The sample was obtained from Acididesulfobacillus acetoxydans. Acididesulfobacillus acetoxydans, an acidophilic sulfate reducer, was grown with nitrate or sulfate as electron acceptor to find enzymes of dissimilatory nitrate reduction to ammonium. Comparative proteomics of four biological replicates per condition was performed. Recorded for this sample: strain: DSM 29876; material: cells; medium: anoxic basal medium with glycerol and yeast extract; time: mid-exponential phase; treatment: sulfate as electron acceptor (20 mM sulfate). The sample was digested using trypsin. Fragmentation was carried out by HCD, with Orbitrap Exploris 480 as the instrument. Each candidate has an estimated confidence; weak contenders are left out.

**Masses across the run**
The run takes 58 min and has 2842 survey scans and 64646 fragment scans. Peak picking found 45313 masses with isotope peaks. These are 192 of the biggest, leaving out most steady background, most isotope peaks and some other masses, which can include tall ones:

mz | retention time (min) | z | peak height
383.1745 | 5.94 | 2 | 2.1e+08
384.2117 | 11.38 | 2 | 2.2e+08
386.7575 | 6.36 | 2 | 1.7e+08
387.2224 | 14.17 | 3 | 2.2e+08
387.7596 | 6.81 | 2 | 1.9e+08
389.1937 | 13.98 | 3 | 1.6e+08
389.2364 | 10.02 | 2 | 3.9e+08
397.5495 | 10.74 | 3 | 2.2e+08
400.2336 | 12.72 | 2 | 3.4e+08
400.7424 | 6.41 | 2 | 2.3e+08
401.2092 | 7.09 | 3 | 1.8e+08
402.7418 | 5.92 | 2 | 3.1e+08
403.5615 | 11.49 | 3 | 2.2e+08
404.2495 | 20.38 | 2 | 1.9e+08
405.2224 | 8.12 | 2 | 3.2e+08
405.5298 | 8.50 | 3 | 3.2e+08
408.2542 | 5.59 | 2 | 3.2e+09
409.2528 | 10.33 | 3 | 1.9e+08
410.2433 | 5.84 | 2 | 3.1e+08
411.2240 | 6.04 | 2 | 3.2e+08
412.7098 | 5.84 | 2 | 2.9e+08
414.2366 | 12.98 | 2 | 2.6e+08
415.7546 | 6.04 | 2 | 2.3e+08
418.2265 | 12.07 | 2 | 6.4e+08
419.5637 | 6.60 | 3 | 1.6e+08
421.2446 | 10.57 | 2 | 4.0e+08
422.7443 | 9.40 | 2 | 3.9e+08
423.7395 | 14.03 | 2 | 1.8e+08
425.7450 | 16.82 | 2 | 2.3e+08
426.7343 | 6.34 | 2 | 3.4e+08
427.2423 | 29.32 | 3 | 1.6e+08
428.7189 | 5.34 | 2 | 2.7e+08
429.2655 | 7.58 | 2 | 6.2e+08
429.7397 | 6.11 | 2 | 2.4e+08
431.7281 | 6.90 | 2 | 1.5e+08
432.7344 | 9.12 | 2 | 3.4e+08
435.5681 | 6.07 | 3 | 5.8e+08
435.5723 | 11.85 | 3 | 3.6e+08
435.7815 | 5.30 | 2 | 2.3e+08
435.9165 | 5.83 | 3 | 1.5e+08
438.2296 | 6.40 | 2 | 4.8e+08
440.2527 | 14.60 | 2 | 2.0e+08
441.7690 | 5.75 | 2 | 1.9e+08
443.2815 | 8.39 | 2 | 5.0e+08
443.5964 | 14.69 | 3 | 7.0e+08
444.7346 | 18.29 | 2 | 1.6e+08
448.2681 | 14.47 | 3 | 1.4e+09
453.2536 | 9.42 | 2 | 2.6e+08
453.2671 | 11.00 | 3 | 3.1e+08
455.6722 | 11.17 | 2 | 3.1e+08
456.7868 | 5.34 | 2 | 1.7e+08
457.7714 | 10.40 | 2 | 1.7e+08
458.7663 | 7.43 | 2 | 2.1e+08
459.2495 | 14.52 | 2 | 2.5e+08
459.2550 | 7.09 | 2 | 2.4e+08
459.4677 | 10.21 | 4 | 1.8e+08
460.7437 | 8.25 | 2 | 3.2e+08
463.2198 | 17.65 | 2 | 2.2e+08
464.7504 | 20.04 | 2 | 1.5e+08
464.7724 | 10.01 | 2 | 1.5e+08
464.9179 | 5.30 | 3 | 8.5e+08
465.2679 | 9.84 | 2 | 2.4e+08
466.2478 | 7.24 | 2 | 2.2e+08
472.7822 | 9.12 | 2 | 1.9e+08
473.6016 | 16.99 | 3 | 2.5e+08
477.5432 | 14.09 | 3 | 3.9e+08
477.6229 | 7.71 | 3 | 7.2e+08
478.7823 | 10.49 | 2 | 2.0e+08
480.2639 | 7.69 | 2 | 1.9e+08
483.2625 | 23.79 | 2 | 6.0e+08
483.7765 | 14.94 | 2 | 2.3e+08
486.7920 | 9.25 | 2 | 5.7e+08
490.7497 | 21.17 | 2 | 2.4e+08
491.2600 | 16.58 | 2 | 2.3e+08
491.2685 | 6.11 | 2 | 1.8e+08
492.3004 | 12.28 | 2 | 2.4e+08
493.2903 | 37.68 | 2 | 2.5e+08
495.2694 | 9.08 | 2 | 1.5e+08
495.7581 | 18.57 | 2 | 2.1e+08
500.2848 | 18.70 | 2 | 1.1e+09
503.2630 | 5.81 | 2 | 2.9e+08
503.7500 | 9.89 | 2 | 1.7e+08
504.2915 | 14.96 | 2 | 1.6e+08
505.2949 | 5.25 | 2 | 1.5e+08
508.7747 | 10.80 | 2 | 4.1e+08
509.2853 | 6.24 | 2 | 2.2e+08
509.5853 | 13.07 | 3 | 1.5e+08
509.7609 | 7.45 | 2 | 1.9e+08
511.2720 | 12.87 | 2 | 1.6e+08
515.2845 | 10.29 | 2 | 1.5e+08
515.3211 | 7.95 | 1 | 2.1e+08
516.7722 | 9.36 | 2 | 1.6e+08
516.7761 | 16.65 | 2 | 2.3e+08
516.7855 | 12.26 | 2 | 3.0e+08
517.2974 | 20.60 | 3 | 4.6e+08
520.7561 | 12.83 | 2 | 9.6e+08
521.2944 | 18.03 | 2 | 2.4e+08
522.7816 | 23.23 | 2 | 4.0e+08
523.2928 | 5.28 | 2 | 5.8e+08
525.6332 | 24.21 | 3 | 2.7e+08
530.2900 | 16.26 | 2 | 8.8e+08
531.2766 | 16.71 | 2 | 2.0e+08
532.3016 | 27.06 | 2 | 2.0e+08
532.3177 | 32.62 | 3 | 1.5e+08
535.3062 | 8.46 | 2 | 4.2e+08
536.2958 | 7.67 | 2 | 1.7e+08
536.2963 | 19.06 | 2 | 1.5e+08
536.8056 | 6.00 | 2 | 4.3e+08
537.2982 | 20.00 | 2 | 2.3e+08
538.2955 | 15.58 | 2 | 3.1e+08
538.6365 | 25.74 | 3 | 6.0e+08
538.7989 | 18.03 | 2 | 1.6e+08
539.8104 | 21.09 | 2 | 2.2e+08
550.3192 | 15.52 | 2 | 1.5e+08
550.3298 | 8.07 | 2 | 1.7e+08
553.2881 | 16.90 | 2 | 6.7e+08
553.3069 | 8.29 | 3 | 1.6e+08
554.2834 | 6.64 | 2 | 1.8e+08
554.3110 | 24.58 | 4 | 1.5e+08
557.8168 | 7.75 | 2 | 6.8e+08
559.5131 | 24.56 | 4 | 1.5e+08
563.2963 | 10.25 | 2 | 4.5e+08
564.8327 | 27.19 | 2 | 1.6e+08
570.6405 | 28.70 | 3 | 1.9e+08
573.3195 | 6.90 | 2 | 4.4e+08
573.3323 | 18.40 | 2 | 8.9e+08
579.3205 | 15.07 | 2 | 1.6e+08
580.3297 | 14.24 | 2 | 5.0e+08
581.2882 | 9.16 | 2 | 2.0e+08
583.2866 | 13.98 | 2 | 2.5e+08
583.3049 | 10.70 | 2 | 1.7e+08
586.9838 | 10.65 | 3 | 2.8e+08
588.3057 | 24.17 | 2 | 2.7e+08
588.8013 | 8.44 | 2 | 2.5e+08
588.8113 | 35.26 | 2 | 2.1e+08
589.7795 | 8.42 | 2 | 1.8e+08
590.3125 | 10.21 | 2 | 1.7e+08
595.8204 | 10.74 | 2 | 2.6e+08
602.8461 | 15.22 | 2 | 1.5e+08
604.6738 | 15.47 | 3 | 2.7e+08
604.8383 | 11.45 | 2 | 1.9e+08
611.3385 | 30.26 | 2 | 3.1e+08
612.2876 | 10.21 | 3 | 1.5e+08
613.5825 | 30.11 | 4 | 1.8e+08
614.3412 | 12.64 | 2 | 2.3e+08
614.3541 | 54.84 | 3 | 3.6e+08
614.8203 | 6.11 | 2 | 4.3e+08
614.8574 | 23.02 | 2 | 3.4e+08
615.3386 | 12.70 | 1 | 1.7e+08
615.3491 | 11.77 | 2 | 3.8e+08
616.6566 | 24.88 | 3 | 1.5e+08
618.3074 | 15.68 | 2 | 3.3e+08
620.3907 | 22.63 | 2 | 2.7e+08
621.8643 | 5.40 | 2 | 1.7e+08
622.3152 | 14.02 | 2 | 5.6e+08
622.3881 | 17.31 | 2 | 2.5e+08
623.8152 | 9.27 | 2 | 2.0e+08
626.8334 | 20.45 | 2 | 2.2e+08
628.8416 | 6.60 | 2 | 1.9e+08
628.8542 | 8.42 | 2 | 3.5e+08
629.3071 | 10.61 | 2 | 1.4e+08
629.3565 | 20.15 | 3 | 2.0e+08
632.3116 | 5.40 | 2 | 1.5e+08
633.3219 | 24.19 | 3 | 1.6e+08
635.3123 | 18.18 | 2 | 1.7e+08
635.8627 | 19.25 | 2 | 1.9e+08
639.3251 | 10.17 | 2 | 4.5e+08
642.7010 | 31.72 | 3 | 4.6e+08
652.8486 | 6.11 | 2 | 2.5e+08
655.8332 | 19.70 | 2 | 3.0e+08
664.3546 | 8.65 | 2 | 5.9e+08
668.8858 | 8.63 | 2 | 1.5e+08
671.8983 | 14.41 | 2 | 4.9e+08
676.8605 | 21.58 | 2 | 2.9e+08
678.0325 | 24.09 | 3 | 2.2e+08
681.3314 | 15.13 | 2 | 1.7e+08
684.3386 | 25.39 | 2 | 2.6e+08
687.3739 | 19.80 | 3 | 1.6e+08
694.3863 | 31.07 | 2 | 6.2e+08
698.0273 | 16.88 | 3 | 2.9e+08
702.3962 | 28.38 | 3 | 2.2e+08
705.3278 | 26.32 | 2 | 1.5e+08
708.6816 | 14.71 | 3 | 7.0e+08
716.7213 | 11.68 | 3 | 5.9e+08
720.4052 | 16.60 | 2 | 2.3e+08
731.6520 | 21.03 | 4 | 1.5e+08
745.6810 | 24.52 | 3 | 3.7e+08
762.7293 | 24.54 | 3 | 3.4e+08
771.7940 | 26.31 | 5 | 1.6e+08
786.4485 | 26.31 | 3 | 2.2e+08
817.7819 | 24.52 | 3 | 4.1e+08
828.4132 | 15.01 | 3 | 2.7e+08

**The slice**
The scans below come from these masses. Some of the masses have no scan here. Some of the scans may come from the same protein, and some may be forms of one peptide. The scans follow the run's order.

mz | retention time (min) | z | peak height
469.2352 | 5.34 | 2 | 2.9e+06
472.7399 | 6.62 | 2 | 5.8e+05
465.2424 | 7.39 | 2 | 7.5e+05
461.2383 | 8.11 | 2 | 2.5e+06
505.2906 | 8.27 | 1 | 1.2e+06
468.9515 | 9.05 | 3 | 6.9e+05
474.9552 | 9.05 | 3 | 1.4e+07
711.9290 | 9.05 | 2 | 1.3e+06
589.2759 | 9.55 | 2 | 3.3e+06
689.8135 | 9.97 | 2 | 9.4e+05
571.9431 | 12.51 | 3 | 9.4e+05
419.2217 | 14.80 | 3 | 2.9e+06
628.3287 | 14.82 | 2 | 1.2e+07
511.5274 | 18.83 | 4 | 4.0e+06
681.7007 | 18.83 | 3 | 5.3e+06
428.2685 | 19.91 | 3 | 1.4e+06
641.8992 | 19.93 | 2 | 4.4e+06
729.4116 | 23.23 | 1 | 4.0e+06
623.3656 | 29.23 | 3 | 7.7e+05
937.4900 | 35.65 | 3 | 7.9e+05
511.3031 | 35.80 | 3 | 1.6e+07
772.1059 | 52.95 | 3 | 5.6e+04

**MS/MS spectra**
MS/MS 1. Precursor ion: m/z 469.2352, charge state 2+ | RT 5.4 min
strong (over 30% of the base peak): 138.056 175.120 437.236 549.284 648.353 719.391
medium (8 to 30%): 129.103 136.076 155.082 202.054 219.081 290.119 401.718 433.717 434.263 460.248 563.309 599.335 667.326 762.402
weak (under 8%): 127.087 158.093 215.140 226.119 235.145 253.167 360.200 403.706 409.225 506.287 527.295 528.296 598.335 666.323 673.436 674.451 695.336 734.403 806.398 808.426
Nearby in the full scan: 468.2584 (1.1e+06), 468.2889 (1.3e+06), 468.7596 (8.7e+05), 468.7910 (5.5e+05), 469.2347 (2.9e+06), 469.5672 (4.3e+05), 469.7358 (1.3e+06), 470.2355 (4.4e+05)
Candidates, best first:
- AM[Oxidation]AVDMKR | 0.99
Source protein: 2-isopropylmalate synthase 2 (DEACI_2848, A0A8S0VXX2)
Interpreted peaks:
- b(2)-CH4SO+, 155.08
- y(1)-NH3+, 158.09
- y(1)+, 175.12
- b(2)+, 219.08
- b(3)-CH4SO+, 226.12
- b(3)+, 290.12
- y(6)++, 360.20
- y(7)-CH4SO++, 401.72
- y(7)++, 433.72
- precursor-CH4SO++, 437.24
- y(4)+, 549.28
- y(5)+, 648.35
- y(6)+, 719.39
Probably mixed in: LRQEAYR [z=2] - y(3)+ 409.23, b(4)+ 527.30, b(5)+ 598.34, y(5)+ 666.32

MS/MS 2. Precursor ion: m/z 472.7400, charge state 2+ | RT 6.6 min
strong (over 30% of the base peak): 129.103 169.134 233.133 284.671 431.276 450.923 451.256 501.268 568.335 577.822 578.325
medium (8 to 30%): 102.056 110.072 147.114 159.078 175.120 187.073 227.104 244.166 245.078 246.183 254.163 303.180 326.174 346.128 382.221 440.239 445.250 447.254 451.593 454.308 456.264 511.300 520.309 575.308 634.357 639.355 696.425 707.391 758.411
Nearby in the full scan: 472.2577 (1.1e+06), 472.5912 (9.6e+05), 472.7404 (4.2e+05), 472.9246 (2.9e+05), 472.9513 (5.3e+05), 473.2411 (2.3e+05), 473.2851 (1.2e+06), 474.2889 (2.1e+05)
Candidates, best first:
- GEGSLPEQK | 0.90
Source protein: 6-phosphofructokinase/Triose-phosphate isomerase (DEACI_0068, A0A8S0W5E3)
Interpreted peaks:
- Imm-E, 102.06
- y(1)-H2O+, 129.10
- y(1)+, 147.11
- a(2)+, 159.08
- b(2)+, 187.07
- y(4)+, 501.27
- y(7)+, 758.41

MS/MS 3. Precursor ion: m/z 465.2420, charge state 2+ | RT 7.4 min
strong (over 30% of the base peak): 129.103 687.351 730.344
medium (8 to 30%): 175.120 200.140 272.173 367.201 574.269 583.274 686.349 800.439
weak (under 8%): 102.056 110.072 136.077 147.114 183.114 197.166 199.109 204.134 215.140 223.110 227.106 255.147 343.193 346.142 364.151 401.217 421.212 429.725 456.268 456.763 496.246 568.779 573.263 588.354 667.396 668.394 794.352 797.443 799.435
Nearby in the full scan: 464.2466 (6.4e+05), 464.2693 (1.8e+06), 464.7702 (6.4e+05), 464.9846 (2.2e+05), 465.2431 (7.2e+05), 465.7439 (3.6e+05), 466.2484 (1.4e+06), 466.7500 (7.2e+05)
Candidates, best first:
- AKFSEYGK | 0.99
Source protein: 2-isopropylmalate synthase 2 (DEACI_2848, A0A8S0VXX2)
Interpreted peaks:
- Imm-E, 102.06
- y(1)-H2O+, 129.10
- Imm-Y, 136.08
- y(1)+, 147.11
- b(2)-NH3+, 183.11
- b(2)+, 200.14
- y(2)+, 204.13
- int(FSE-H2O), 346.14
- int(FSE), 364.15
- y(3)+, 367.20
- y(7)-NH3++, 421.21
- y(7)++, 429.73
- y(4)+, 496.25
- y(5)+, 583.27
- y(6)+, 730.34
Probably mixed in: KILGDEPR [z=2] - y(1)+ 175.12, y(2)+ 272.17, y(3)+ 401.22, y(5)+ 573.26, y(6)+ 686.35, y(7)+ 799.44

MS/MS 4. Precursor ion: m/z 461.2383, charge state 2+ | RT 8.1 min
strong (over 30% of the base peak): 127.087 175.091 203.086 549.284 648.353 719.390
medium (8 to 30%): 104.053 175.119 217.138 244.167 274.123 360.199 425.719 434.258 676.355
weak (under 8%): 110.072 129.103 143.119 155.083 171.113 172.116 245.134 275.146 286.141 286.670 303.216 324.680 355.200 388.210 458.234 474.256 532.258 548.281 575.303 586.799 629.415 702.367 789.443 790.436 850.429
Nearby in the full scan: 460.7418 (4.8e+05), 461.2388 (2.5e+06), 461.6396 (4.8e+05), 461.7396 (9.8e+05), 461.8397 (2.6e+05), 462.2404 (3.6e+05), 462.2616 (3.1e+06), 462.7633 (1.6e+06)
Relative to scan 1, this peptide measures about 15.99 Da lighter. Recurring here: scan 1's y(1)+, y(4)+, y(5)+, y(6)+ and y(6)++. Shifted by that mass, divided by the ion's charge: that scan's b(2)+ to 203.09, b(3)+ to 274.12, y(7)++ to 425.72.
Candidates, best first:
- AMAVDMKR | 0.99
Source protein: 2-isopropylmalate synthase 2 (DEACI_2848, A0A8S0VXX2)
Interpreted peaks:
- Imm-M, 104.05
- int(AV-CO), 143.12
- int(AV), 171.11
- a(2)+, 175.09
- y(1)+, 175.12
- b(2)+, 203.09
- b(3)+, 274.12
- y(4)++, 275.15
- int(AVD), 286.14
- y(2)+, 303.22
- y(5)++, 324.68
- y(6)++, 360.20
- y(7)++, 425.72
- y(3)+, 434.26
- y(4)-NH3+, 532.26
- y(4)+, 549.28
- y(5)+, 648.35
- y(6)-NH3+, 702.37
- y(6)+, 719.39
- y(7)+, 850.43
Probably mixed in: MITTTEPK [z=2] - y(2)+ 244.17, b(2)+ 245.13, y(4)+ 474.26, b(5)+ 548.28, y(5)+ 575.30, y(6)+ 676.36, y(7)+ 789.44

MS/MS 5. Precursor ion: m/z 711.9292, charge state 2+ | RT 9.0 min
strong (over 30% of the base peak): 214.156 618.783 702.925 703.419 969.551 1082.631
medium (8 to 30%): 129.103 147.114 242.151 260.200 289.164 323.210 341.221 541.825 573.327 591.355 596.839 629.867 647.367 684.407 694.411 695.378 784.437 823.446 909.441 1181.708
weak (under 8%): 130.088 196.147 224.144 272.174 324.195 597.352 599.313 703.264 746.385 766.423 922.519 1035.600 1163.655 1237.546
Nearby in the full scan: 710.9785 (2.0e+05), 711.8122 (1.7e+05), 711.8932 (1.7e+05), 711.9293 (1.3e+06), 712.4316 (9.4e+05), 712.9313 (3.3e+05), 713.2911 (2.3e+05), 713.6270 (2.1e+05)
Candidates, best first:
- QIVIGKHSGTAAIK | 0.99
Source protein: 2-isopropylmalate synthase 2 (DEACI_2848, A0A8S0VXX2)
Interpreted peaks:
- y(1)-H2O+, 129.10
- y(1)-NH3+, 130.09
- y(1)+, 147.11
- a(2)+, 214.16
- b(2)-H2O+, 224.14
- b(2)+, 242.15
- y(2)+, 260.20
- b(3)-H2O+, 323.21
- y(7)++, 324.20
- b(3)+, 341.22
- y(11)++, 541.83
- b(12)-H2O++, 573.33
- y(12)++, 591.36
- b(13)-H2O++, 629.87
- y(7)+, 647.37
- precursor-H2O++, 702.93
- precursor-NH3++, 703.42
- y(8)-H2O+, 766.42
- y(8)+, 784.44
- y(10)+, 969.55
- y(11)+, 1082.63
- b(12)+, 1163.66
- y(12)+, 1181.71

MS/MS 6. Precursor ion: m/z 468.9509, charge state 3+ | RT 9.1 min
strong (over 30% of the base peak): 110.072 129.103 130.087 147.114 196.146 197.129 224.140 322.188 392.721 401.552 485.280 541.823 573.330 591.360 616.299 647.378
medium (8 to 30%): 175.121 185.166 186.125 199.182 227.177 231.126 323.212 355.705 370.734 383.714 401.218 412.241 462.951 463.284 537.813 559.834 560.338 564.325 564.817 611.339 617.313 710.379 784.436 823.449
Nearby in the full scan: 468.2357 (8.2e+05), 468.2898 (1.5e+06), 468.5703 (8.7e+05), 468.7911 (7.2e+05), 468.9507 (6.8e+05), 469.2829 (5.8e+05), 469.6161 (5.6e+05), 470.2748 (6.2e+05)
Candidates, best first: not identified

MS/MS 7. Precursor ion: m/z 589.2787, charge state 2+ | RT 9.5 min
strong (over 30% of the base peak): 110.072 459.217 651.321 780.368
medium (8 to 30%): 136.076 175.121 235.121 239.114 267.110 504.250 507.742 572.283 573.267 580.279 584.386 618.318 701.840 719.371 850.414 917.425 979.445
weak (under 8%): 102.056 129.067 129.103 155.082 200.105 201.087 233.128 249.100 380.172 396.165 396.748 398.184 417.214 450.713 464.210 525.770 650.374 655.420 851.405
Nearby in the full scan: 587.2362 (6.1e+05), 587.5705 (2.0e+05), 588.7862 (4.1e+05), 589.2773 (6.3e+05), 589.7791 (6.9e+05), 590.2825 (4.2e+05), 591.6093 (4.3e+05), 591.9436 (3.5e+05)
Candidates, best first:
- YPHEFSGGQR | 0.99
Source protein: ABC transporter (DEACI_2835, A0A8S0WGT0)
Interpreted peaks:
- Imm-E, 102.06
- Imm-H, 110.07
- Imm-Y, 136.08
- y(1)+, 175.12
- a(2)+, 233.13
- int(PH), 235.12
- int(HE-CO), 239.11
- int(HE-H2O), 249.10
- int(HE), 267.11
- b(3)-H2O+, 380.17
- b(3)+, 398.18
- y(4)+, 417.21
- y(8)++, 459.22
- y(5)+, 504.25
- y(9)++, 507.74
- precursor-H2O++, 580.28
- y(6)+, 651.32
- y(7)+, 780.37
- y(8)+, 917.43
Probably mixed in: AGAEMTSQEVR [z=2] - b(2)+ 129.07, b(3)+ 200.11, y(5)+ 618.32, y(6)+ 719.37, y(7)+ 850.41

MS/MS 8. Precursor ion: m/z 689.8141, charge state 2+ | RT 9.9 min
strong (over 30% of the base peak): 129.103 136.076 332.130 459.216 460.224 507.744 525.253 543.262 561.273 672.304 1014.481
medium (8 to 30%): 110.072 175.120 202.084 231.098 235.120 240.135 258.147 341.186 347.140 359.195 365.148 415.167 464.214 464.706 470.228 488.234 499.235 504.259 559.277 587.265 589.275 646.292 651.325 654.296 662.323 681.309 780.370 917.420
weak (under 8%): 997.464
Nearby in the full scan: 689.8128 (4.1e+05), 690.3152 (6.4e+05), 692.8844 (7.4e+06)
Relative to scan 7, the neutral mass is about 201.07 Da heavier. Recurring here: scan 7's y(1)+, y(5)+, y(6)+, y(7)+, y(8)+, y(8)++ and y(9)++.
Candidates, best first:
- NSYPHEFSGGQR | 0.99
Source protein: a variant or close relative of ABC transporter (DEACI_2835, A0A8S0WGT0)
Interpreted peaks:
- Imm-H, 110.07
- Imm-Y, 136.08
- y(1)+, 175.12
- b(2)+, 202.08
- int(PH), 235.12
- b(3)-H2O+, 347.14
- b(3)+, 365.15
- y(8)++, 459.22
- y(9)-NH3++, 499.24
- y(5)+, 504.26
- y(9)++, 507.74
- y(10)++, 589.28
- y(6)+, 651.33
- y(7)+, 780.37
- y(8)+, 917.42
- y(9)-NH3+, 997.46
- y(9)+, 1014.48

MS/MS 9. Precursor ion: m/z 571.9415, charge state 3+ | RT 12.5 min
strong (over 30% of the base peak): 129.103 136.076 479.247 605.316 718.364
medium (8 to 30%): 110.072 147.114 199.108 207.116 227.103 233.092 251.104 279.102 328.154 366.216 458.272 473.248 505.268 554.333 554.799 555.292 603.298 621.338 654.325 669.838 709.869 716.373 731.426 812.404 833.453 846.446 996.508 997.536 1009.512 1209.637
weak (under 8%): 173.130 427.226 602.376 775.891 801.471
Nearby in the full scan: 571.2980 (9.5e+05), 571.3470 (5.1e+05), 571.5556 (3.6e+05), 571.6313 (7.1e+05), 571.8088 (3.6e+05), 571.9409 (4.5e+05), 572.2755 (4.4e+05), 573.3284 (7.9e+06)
Candidates, best first:
- YDPETVYDEGKNRK | 0.99
Source protein: 6-phosphofructokinase/Triose-phosphate isomerase (DEACI_0068, A0A8S0W5E3)
Interpreted peaks:
- y(1)-H2O+, 129.10
- Imm-Y, 136.08
- y(1)+, 147.11
- int(PE-CO), 199.11
- int(PE), 227.10
- a(2)+, 251.10
- b(2)+, 279.10
- int(PET), 328.15
- y(6)++, 366.22
- y(12)+++, 479.25
- y(8)++, 505.27
- y(9)++, 554.80
- y(5)+, 602.38
- y(10)++, 605.32
- y(11)++, 669.84
- y(12)++, 718.36
- y(6)+, 731.43
- y(13)++, 775.89
- y(7)+, 846.45
- y(8)+, 1009.51
- y(10)+, 1209.64

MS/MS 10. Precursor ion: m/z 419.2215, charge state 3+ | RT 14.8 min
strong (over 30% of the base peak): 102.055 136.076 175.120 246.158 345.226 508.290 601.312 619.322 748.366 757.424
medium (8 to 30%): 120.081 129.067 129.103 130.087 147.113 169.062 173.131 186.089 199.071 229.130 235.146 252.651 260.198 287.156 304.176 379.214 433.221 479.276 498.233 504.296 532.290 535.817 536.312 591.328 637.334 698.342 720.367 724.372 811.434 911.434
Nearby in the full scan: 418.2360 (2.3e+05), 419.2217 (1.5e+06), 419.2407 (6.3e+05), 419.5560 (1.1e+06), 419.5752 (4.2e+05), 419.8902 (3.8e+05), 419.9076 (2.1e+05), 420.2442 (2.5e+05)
Candidates, best first:
- FREVSEYVAR | 0.99
Source protein: 2-isopropylmalate synthase 2 (DEACI_2848, A0A8S0VXX2)
Interpreted peaks:
- Imm-E, 102.06
- Imm-F, 120.08
- Imm-Y, 136.08
- y(1)+, 175.12
- y(2)-NH3+, 229.13
- y(2)+, 246.16
- b(2)+, 304.18
- y(3)+, 345.23
- b(3)+, 433.22
- a(4)+, 504.30
- y(4)+, 508.29
- b(4)+, 532.29
- a(5)+, 591.33
- b(5)-H2O+, 601.31
- b(5)+, 619.32
- y(5)+, 637.33
- a(6)+, 720.37
- y(6)+, 724.37
- b(6)+, 748.37
- b(7)+, 911.43

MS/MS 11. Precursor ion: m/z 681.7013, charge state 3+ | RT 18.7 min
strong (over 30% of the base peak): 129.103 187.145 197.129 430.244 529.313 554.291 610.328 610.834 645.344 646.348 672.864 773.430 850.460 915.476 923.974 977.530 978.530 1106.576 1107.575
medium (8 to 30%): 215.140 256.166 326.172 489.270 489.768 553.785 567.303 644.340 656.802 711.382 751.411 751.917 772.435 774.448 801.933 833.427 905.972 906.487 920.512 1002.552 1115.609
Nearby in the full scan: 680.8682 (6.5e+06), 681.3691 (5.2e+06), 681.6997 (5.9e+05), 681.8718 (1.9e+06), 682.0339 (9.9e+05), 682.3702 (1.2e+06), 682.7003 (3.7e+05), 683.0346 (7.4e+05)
Candidates, best first:
- LTEPTSGEIIYKGQHLEK | 0.90
Source protein: ABC transporter (DEACI_2835, A0A8S0WGT0)
Interpreted peaks:
- y(1)-H2O+, 129.10
- a(2)+, 187.15
- b(2)-H2O+, 197.13
- b(2)+, 215.14
- b(3)-H2O+, 326.17
- y(16)+++, 610.33
- y(6)+, 711.38
- y(13)++, 751.41
- y(13)++ isotope, 751.92
- y(14)++, 801.93
- y(15)++, 850.46
- y(16)-H2O++, 905.97
- y(8)+, 1002.55
Probably mixed in: AALEGFKDVPGTR [z=2] - b(3)+ 256.17, y(4)+ 430.24, y(5)+ 529.31, y(6)+ 644.34, y(7)+ 772.44

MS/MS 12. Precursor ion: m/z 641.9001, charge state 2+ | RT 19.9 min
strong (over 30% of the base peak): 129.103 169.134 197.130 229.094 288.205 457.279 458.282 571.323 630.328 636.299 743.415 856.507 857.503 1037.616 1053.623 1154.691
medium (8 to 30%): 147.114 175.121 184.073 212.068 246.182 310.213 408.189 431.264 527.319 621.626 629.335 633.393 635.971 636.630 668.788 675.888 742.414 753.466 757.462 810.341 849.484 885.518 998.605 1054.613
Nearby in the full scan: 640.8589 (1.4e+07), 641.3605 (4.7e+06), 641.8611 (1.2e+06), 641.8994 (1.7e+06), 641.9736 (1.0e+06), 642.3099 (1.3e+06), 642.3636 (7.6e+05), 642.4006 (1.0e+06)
Candidates, best first:
- KGVLQQVVGQVK | 0.99
Source protein: ABC transporter (DEACI_2835, A0A8S0WGT0)
Interpreted peaks:
- y(1)-H2O+, 129.10
- y(1)+, 147.11
- y(2)+, 246.18
- y(4)+, 431.26
- b(7)+, 753.47
- y(7)+, 757.46
- y(8)+, 885.52
- y(9)+, 998.61
- b(10)+, 1037.62
- y(11)+, 1154.69

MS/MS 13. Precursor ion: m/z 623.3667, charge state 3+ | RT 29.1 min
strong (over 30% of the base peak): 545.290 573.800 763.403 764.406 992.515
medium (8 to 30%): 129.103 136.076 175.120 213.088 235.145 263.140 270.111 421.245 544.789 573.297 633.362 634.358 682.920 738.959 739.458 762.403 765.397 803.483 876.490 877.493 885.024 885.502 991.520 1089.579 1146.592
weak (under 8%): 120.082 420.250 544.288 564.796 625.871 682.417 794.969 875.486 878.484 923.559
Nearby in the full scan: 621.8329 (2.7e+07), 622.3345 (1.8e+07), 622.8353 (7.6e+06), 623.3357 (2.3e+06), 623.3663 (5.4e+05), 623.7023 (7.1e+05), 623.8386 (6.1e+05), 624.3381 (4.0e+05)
Candidates, best first:
- VYELLDLVGLNRKHAK | 0.90
Source protein: ABC transporter (DEACI_2835, A0A8S0WGT0)
Interpreted peaks:
- y(1)-H2O+, 129.10
- Imm-Y, 136.08
- a(2)+, 235.15
- b(2)+, 263.14
- y(11)++, 625.87
- y(12)++, 682.42
- y(12)++ isotope, 682.92
- y(13)++, 738.96
- y(13)++ isotope, 739.46
- y(14)-NH3++, 794.97
- y(14)++, 803.48
- y(15)-NH3++, 876.49
- y(15)++, 885.02
- y(8)+, 923.56

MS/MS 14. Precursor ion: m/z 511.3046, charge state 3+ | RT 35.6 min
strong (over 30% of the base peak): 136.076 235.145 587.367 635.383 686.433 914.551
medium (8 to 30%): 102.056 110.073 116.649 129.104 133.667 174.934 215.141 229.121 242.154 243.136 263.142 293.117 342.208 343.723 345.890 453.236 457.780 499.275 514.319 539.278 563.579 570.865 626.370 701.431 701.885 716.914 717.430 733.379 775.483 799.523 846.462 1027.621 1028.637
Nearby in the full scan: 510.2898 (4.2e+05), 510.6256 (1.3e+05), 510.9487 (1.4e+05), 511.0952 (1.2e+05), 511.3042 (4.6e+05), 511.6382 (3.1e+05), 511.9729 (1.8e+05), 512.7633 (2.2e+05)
Against scan 13, the neutral mass is about 336.19 Da lighter. Recurring here: that scan's b(2)+. Shifted by that mass, divided by the ion's charge: scan 13's y(8)+ to 587.37 (y(5)+ here), y(11)++ to 457.78 (y(8)++ here), y(12)++ to 514.32 (y(9)++ here), y(13)++ to 570.87 (y(10)++ here), y(14)++ to 635.38 (y(11)++ here).
Candidates, best first:
- VYELLDLVGLNRK | 0.99
Source protein: ABC transporter (DEACI_2835, A0A8S0WGT0)
Interpreted peaks:
- Imm-E, 102.06
- y(1)-H2O+, 129.10
- Imm-Y, 136.08
- int(EL-CO), 215.14
- int(LD), 229.12
- a(2)+, 235.15
- int(EL), 243.14
- b(2)+, 263.14
- int(YE), 293.12
- y(6)++, 343.72
- y(8)++, 457.78
- y(9)++, 514.32
- y(10)++, 570.87
- y(5)+, 587.37
- y(11)-H2O++, 626.37
- y(11)++, 635.38
- y(6)+, 686.43
- y(12)++, 716.91
- b(6)+, 733.38
- y(7)+, 799.52
- b(7)+, 846.46
- y(8)+, 914.55
- y(9)+, 1027.62

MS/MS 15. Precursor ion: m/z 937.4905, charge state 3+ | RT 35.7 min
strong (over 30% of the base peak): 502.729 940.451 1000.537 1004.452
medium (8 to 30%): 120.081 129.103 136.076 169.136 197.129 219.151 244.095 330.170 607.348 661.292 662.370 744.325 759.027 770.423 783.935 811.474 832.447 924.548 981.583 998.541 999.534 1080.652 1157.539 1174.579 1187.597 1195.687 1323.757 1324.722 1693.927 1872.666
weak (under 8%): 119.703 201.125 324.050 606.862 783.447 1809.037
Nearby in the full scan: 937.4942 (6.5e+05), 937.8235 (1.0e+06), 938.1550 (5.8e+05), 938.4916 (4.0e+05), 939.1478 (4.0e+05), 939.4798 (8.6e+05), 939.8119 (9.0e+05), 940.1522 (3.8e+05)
Candidates, best first:
- IARLLDELGVDQIEAGIPVM[Oxidation]GGDEQR | 0.90
Source protein: 2-isopropylmalate synthase 2 (DEACI_2848, A0A8S0VXX2)
Interpreted peaks:
- int(PV-CO), 169.14
- int(PV), 197.13
- b(4)-NH3++, 219.15
- int(DQ), 244.10
- y(9)++, 502.73
- y(6)+, 661.29
- b(12)++, 662.37
- b(14)++, 783.45
- b(7)+, 811.47
- b(8)+, 924.55
- y(9)-CH4SO+, 940.45
- b(9)+, 981.58
- y(9)+, 1004.45
- b(10)+, 1080.65
- y(11)-NH3+, 1157.54
- y(11)+, 1174.58
- b(11)+, 1195.69
- b(12)+, 1323.76
- b(16)+, 1693.93

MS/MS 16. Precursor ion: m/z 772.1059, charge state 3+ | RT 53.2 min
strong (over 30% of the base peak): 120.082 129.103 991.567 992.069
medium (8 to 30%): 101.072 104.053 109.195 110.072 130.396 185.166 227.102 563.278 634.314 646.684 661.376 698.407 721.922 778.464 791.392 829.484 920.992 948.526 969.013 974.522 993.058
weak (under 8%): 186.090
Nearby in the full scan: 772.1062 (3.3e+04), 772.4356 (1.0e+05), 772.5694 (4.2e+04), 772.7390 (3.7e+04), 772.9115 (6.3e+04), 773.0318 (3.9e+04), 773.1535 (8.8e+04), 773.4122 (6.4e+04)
Candidates, best first: unknown

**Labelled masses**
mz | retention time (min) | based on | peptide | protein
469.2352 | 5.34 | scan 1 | AM[Oxidation]AVDMKR | 2-isopropylmalate synthase 2 (A0A8S0VXX2)
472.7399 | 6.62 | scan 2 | GEGSLPEQK | 6-phosphofructokinase/Triose-phosphate isomerase (A0A8S0W5E3)
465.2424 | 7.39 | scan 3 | AKFSEYGK | 2-isopropylmalate synthase 2 (A0A8S0VXX2)
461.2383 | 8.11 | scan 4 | AMAVDMKR | 2-isopropylmalate synthase 2 (A0A8S0VXX2)
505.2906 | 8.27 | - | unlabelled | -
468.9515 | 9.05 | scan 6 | unlabelled | -
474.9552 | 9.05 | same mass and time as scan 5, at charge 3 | QIVIGKHSGTAAIK | 2-isopropylmalate synthase 2 (A0A8S0VXX2)
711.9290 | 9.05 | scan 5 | QIVIGKHSGTAAIK | 2-isopropylmalate synthase 2 (A0A8S0VXX2)
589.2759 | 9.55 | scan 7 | YPHEFSGGQR | ABC transporter (A0A8S0WGT0)
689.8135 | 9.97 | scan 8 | NSYPHEFSGGQR | a variant or close relative of ABC transporter (A0A8S0WGT0)
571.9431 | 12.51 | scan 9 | YDPETVYDEGKNRK | 6-phosphofructokinase/Triose-phosphate isomerase (A0A8S0W5E3)
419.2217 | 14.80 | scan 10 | FREVSEYVAR | 2-isopropylmalate synthase 2 (A0A8S0VXX2)
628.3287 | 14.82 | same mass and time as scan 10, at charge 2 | FREVSEYVAR | 2-isopropylmalate synthase 2 (A0A8S0VXX2)
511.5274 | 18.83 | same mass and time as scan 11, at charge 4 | LTEPTSGEIIYKGQHLEK | ABC transporter (A0A8S0WGT0)
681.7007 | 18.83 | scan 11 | LTEPTSGEIIYKGQHLEK | ABC transporter (A0A8S0WGT0)
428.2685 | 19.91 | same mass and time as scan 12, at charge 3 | KGVLQQVVGQVK | ABC transporter (A0A8S0WGT0)
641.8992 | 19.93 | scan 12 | KGVLQQVVGQVK | ABC transporter (A0A8S0WGT0)
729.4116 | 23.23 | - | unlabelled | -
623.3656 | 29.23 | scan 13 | VYELLDLVGLNRKHAK | ABC transporter (A0A8S0WGT0)
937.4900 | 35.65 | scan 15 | IARLLDELGVDQIEAGIPVM[Oxidation]GGDEQR | 2-isopropylmalate synthase 2 (A0A8S0VXX2)
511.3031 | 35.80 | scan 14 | VYELLDLVGLNRK | ABC transporter (A0A8S0WGT0)
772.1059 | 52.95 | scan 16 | unlabelled | -

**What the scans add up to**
- Scans 1, 3, 4, 5, 10 and 15: 5 peptides of 2-isopropylmalate synthase 2 (DEACI_2848, A0A8S0VXX2). These scans cover residues 65-90, 289-298, 347-368 and 384-391 of its 409 residues.
- Scans 2 and 9: 2 peptides of 6-phosphofructokinase/Triose-phosphate isomerase (DEACI_0068, A0A8S0W5E3). These scans cover residues 234-247 and 282-290 of its 413 residues.
- Scans 7, 8, 11, 12, 13 and 14: 6 peptides of ABC transporter (DEACI_2835, A0A8S0WGT0) or of its close relatives.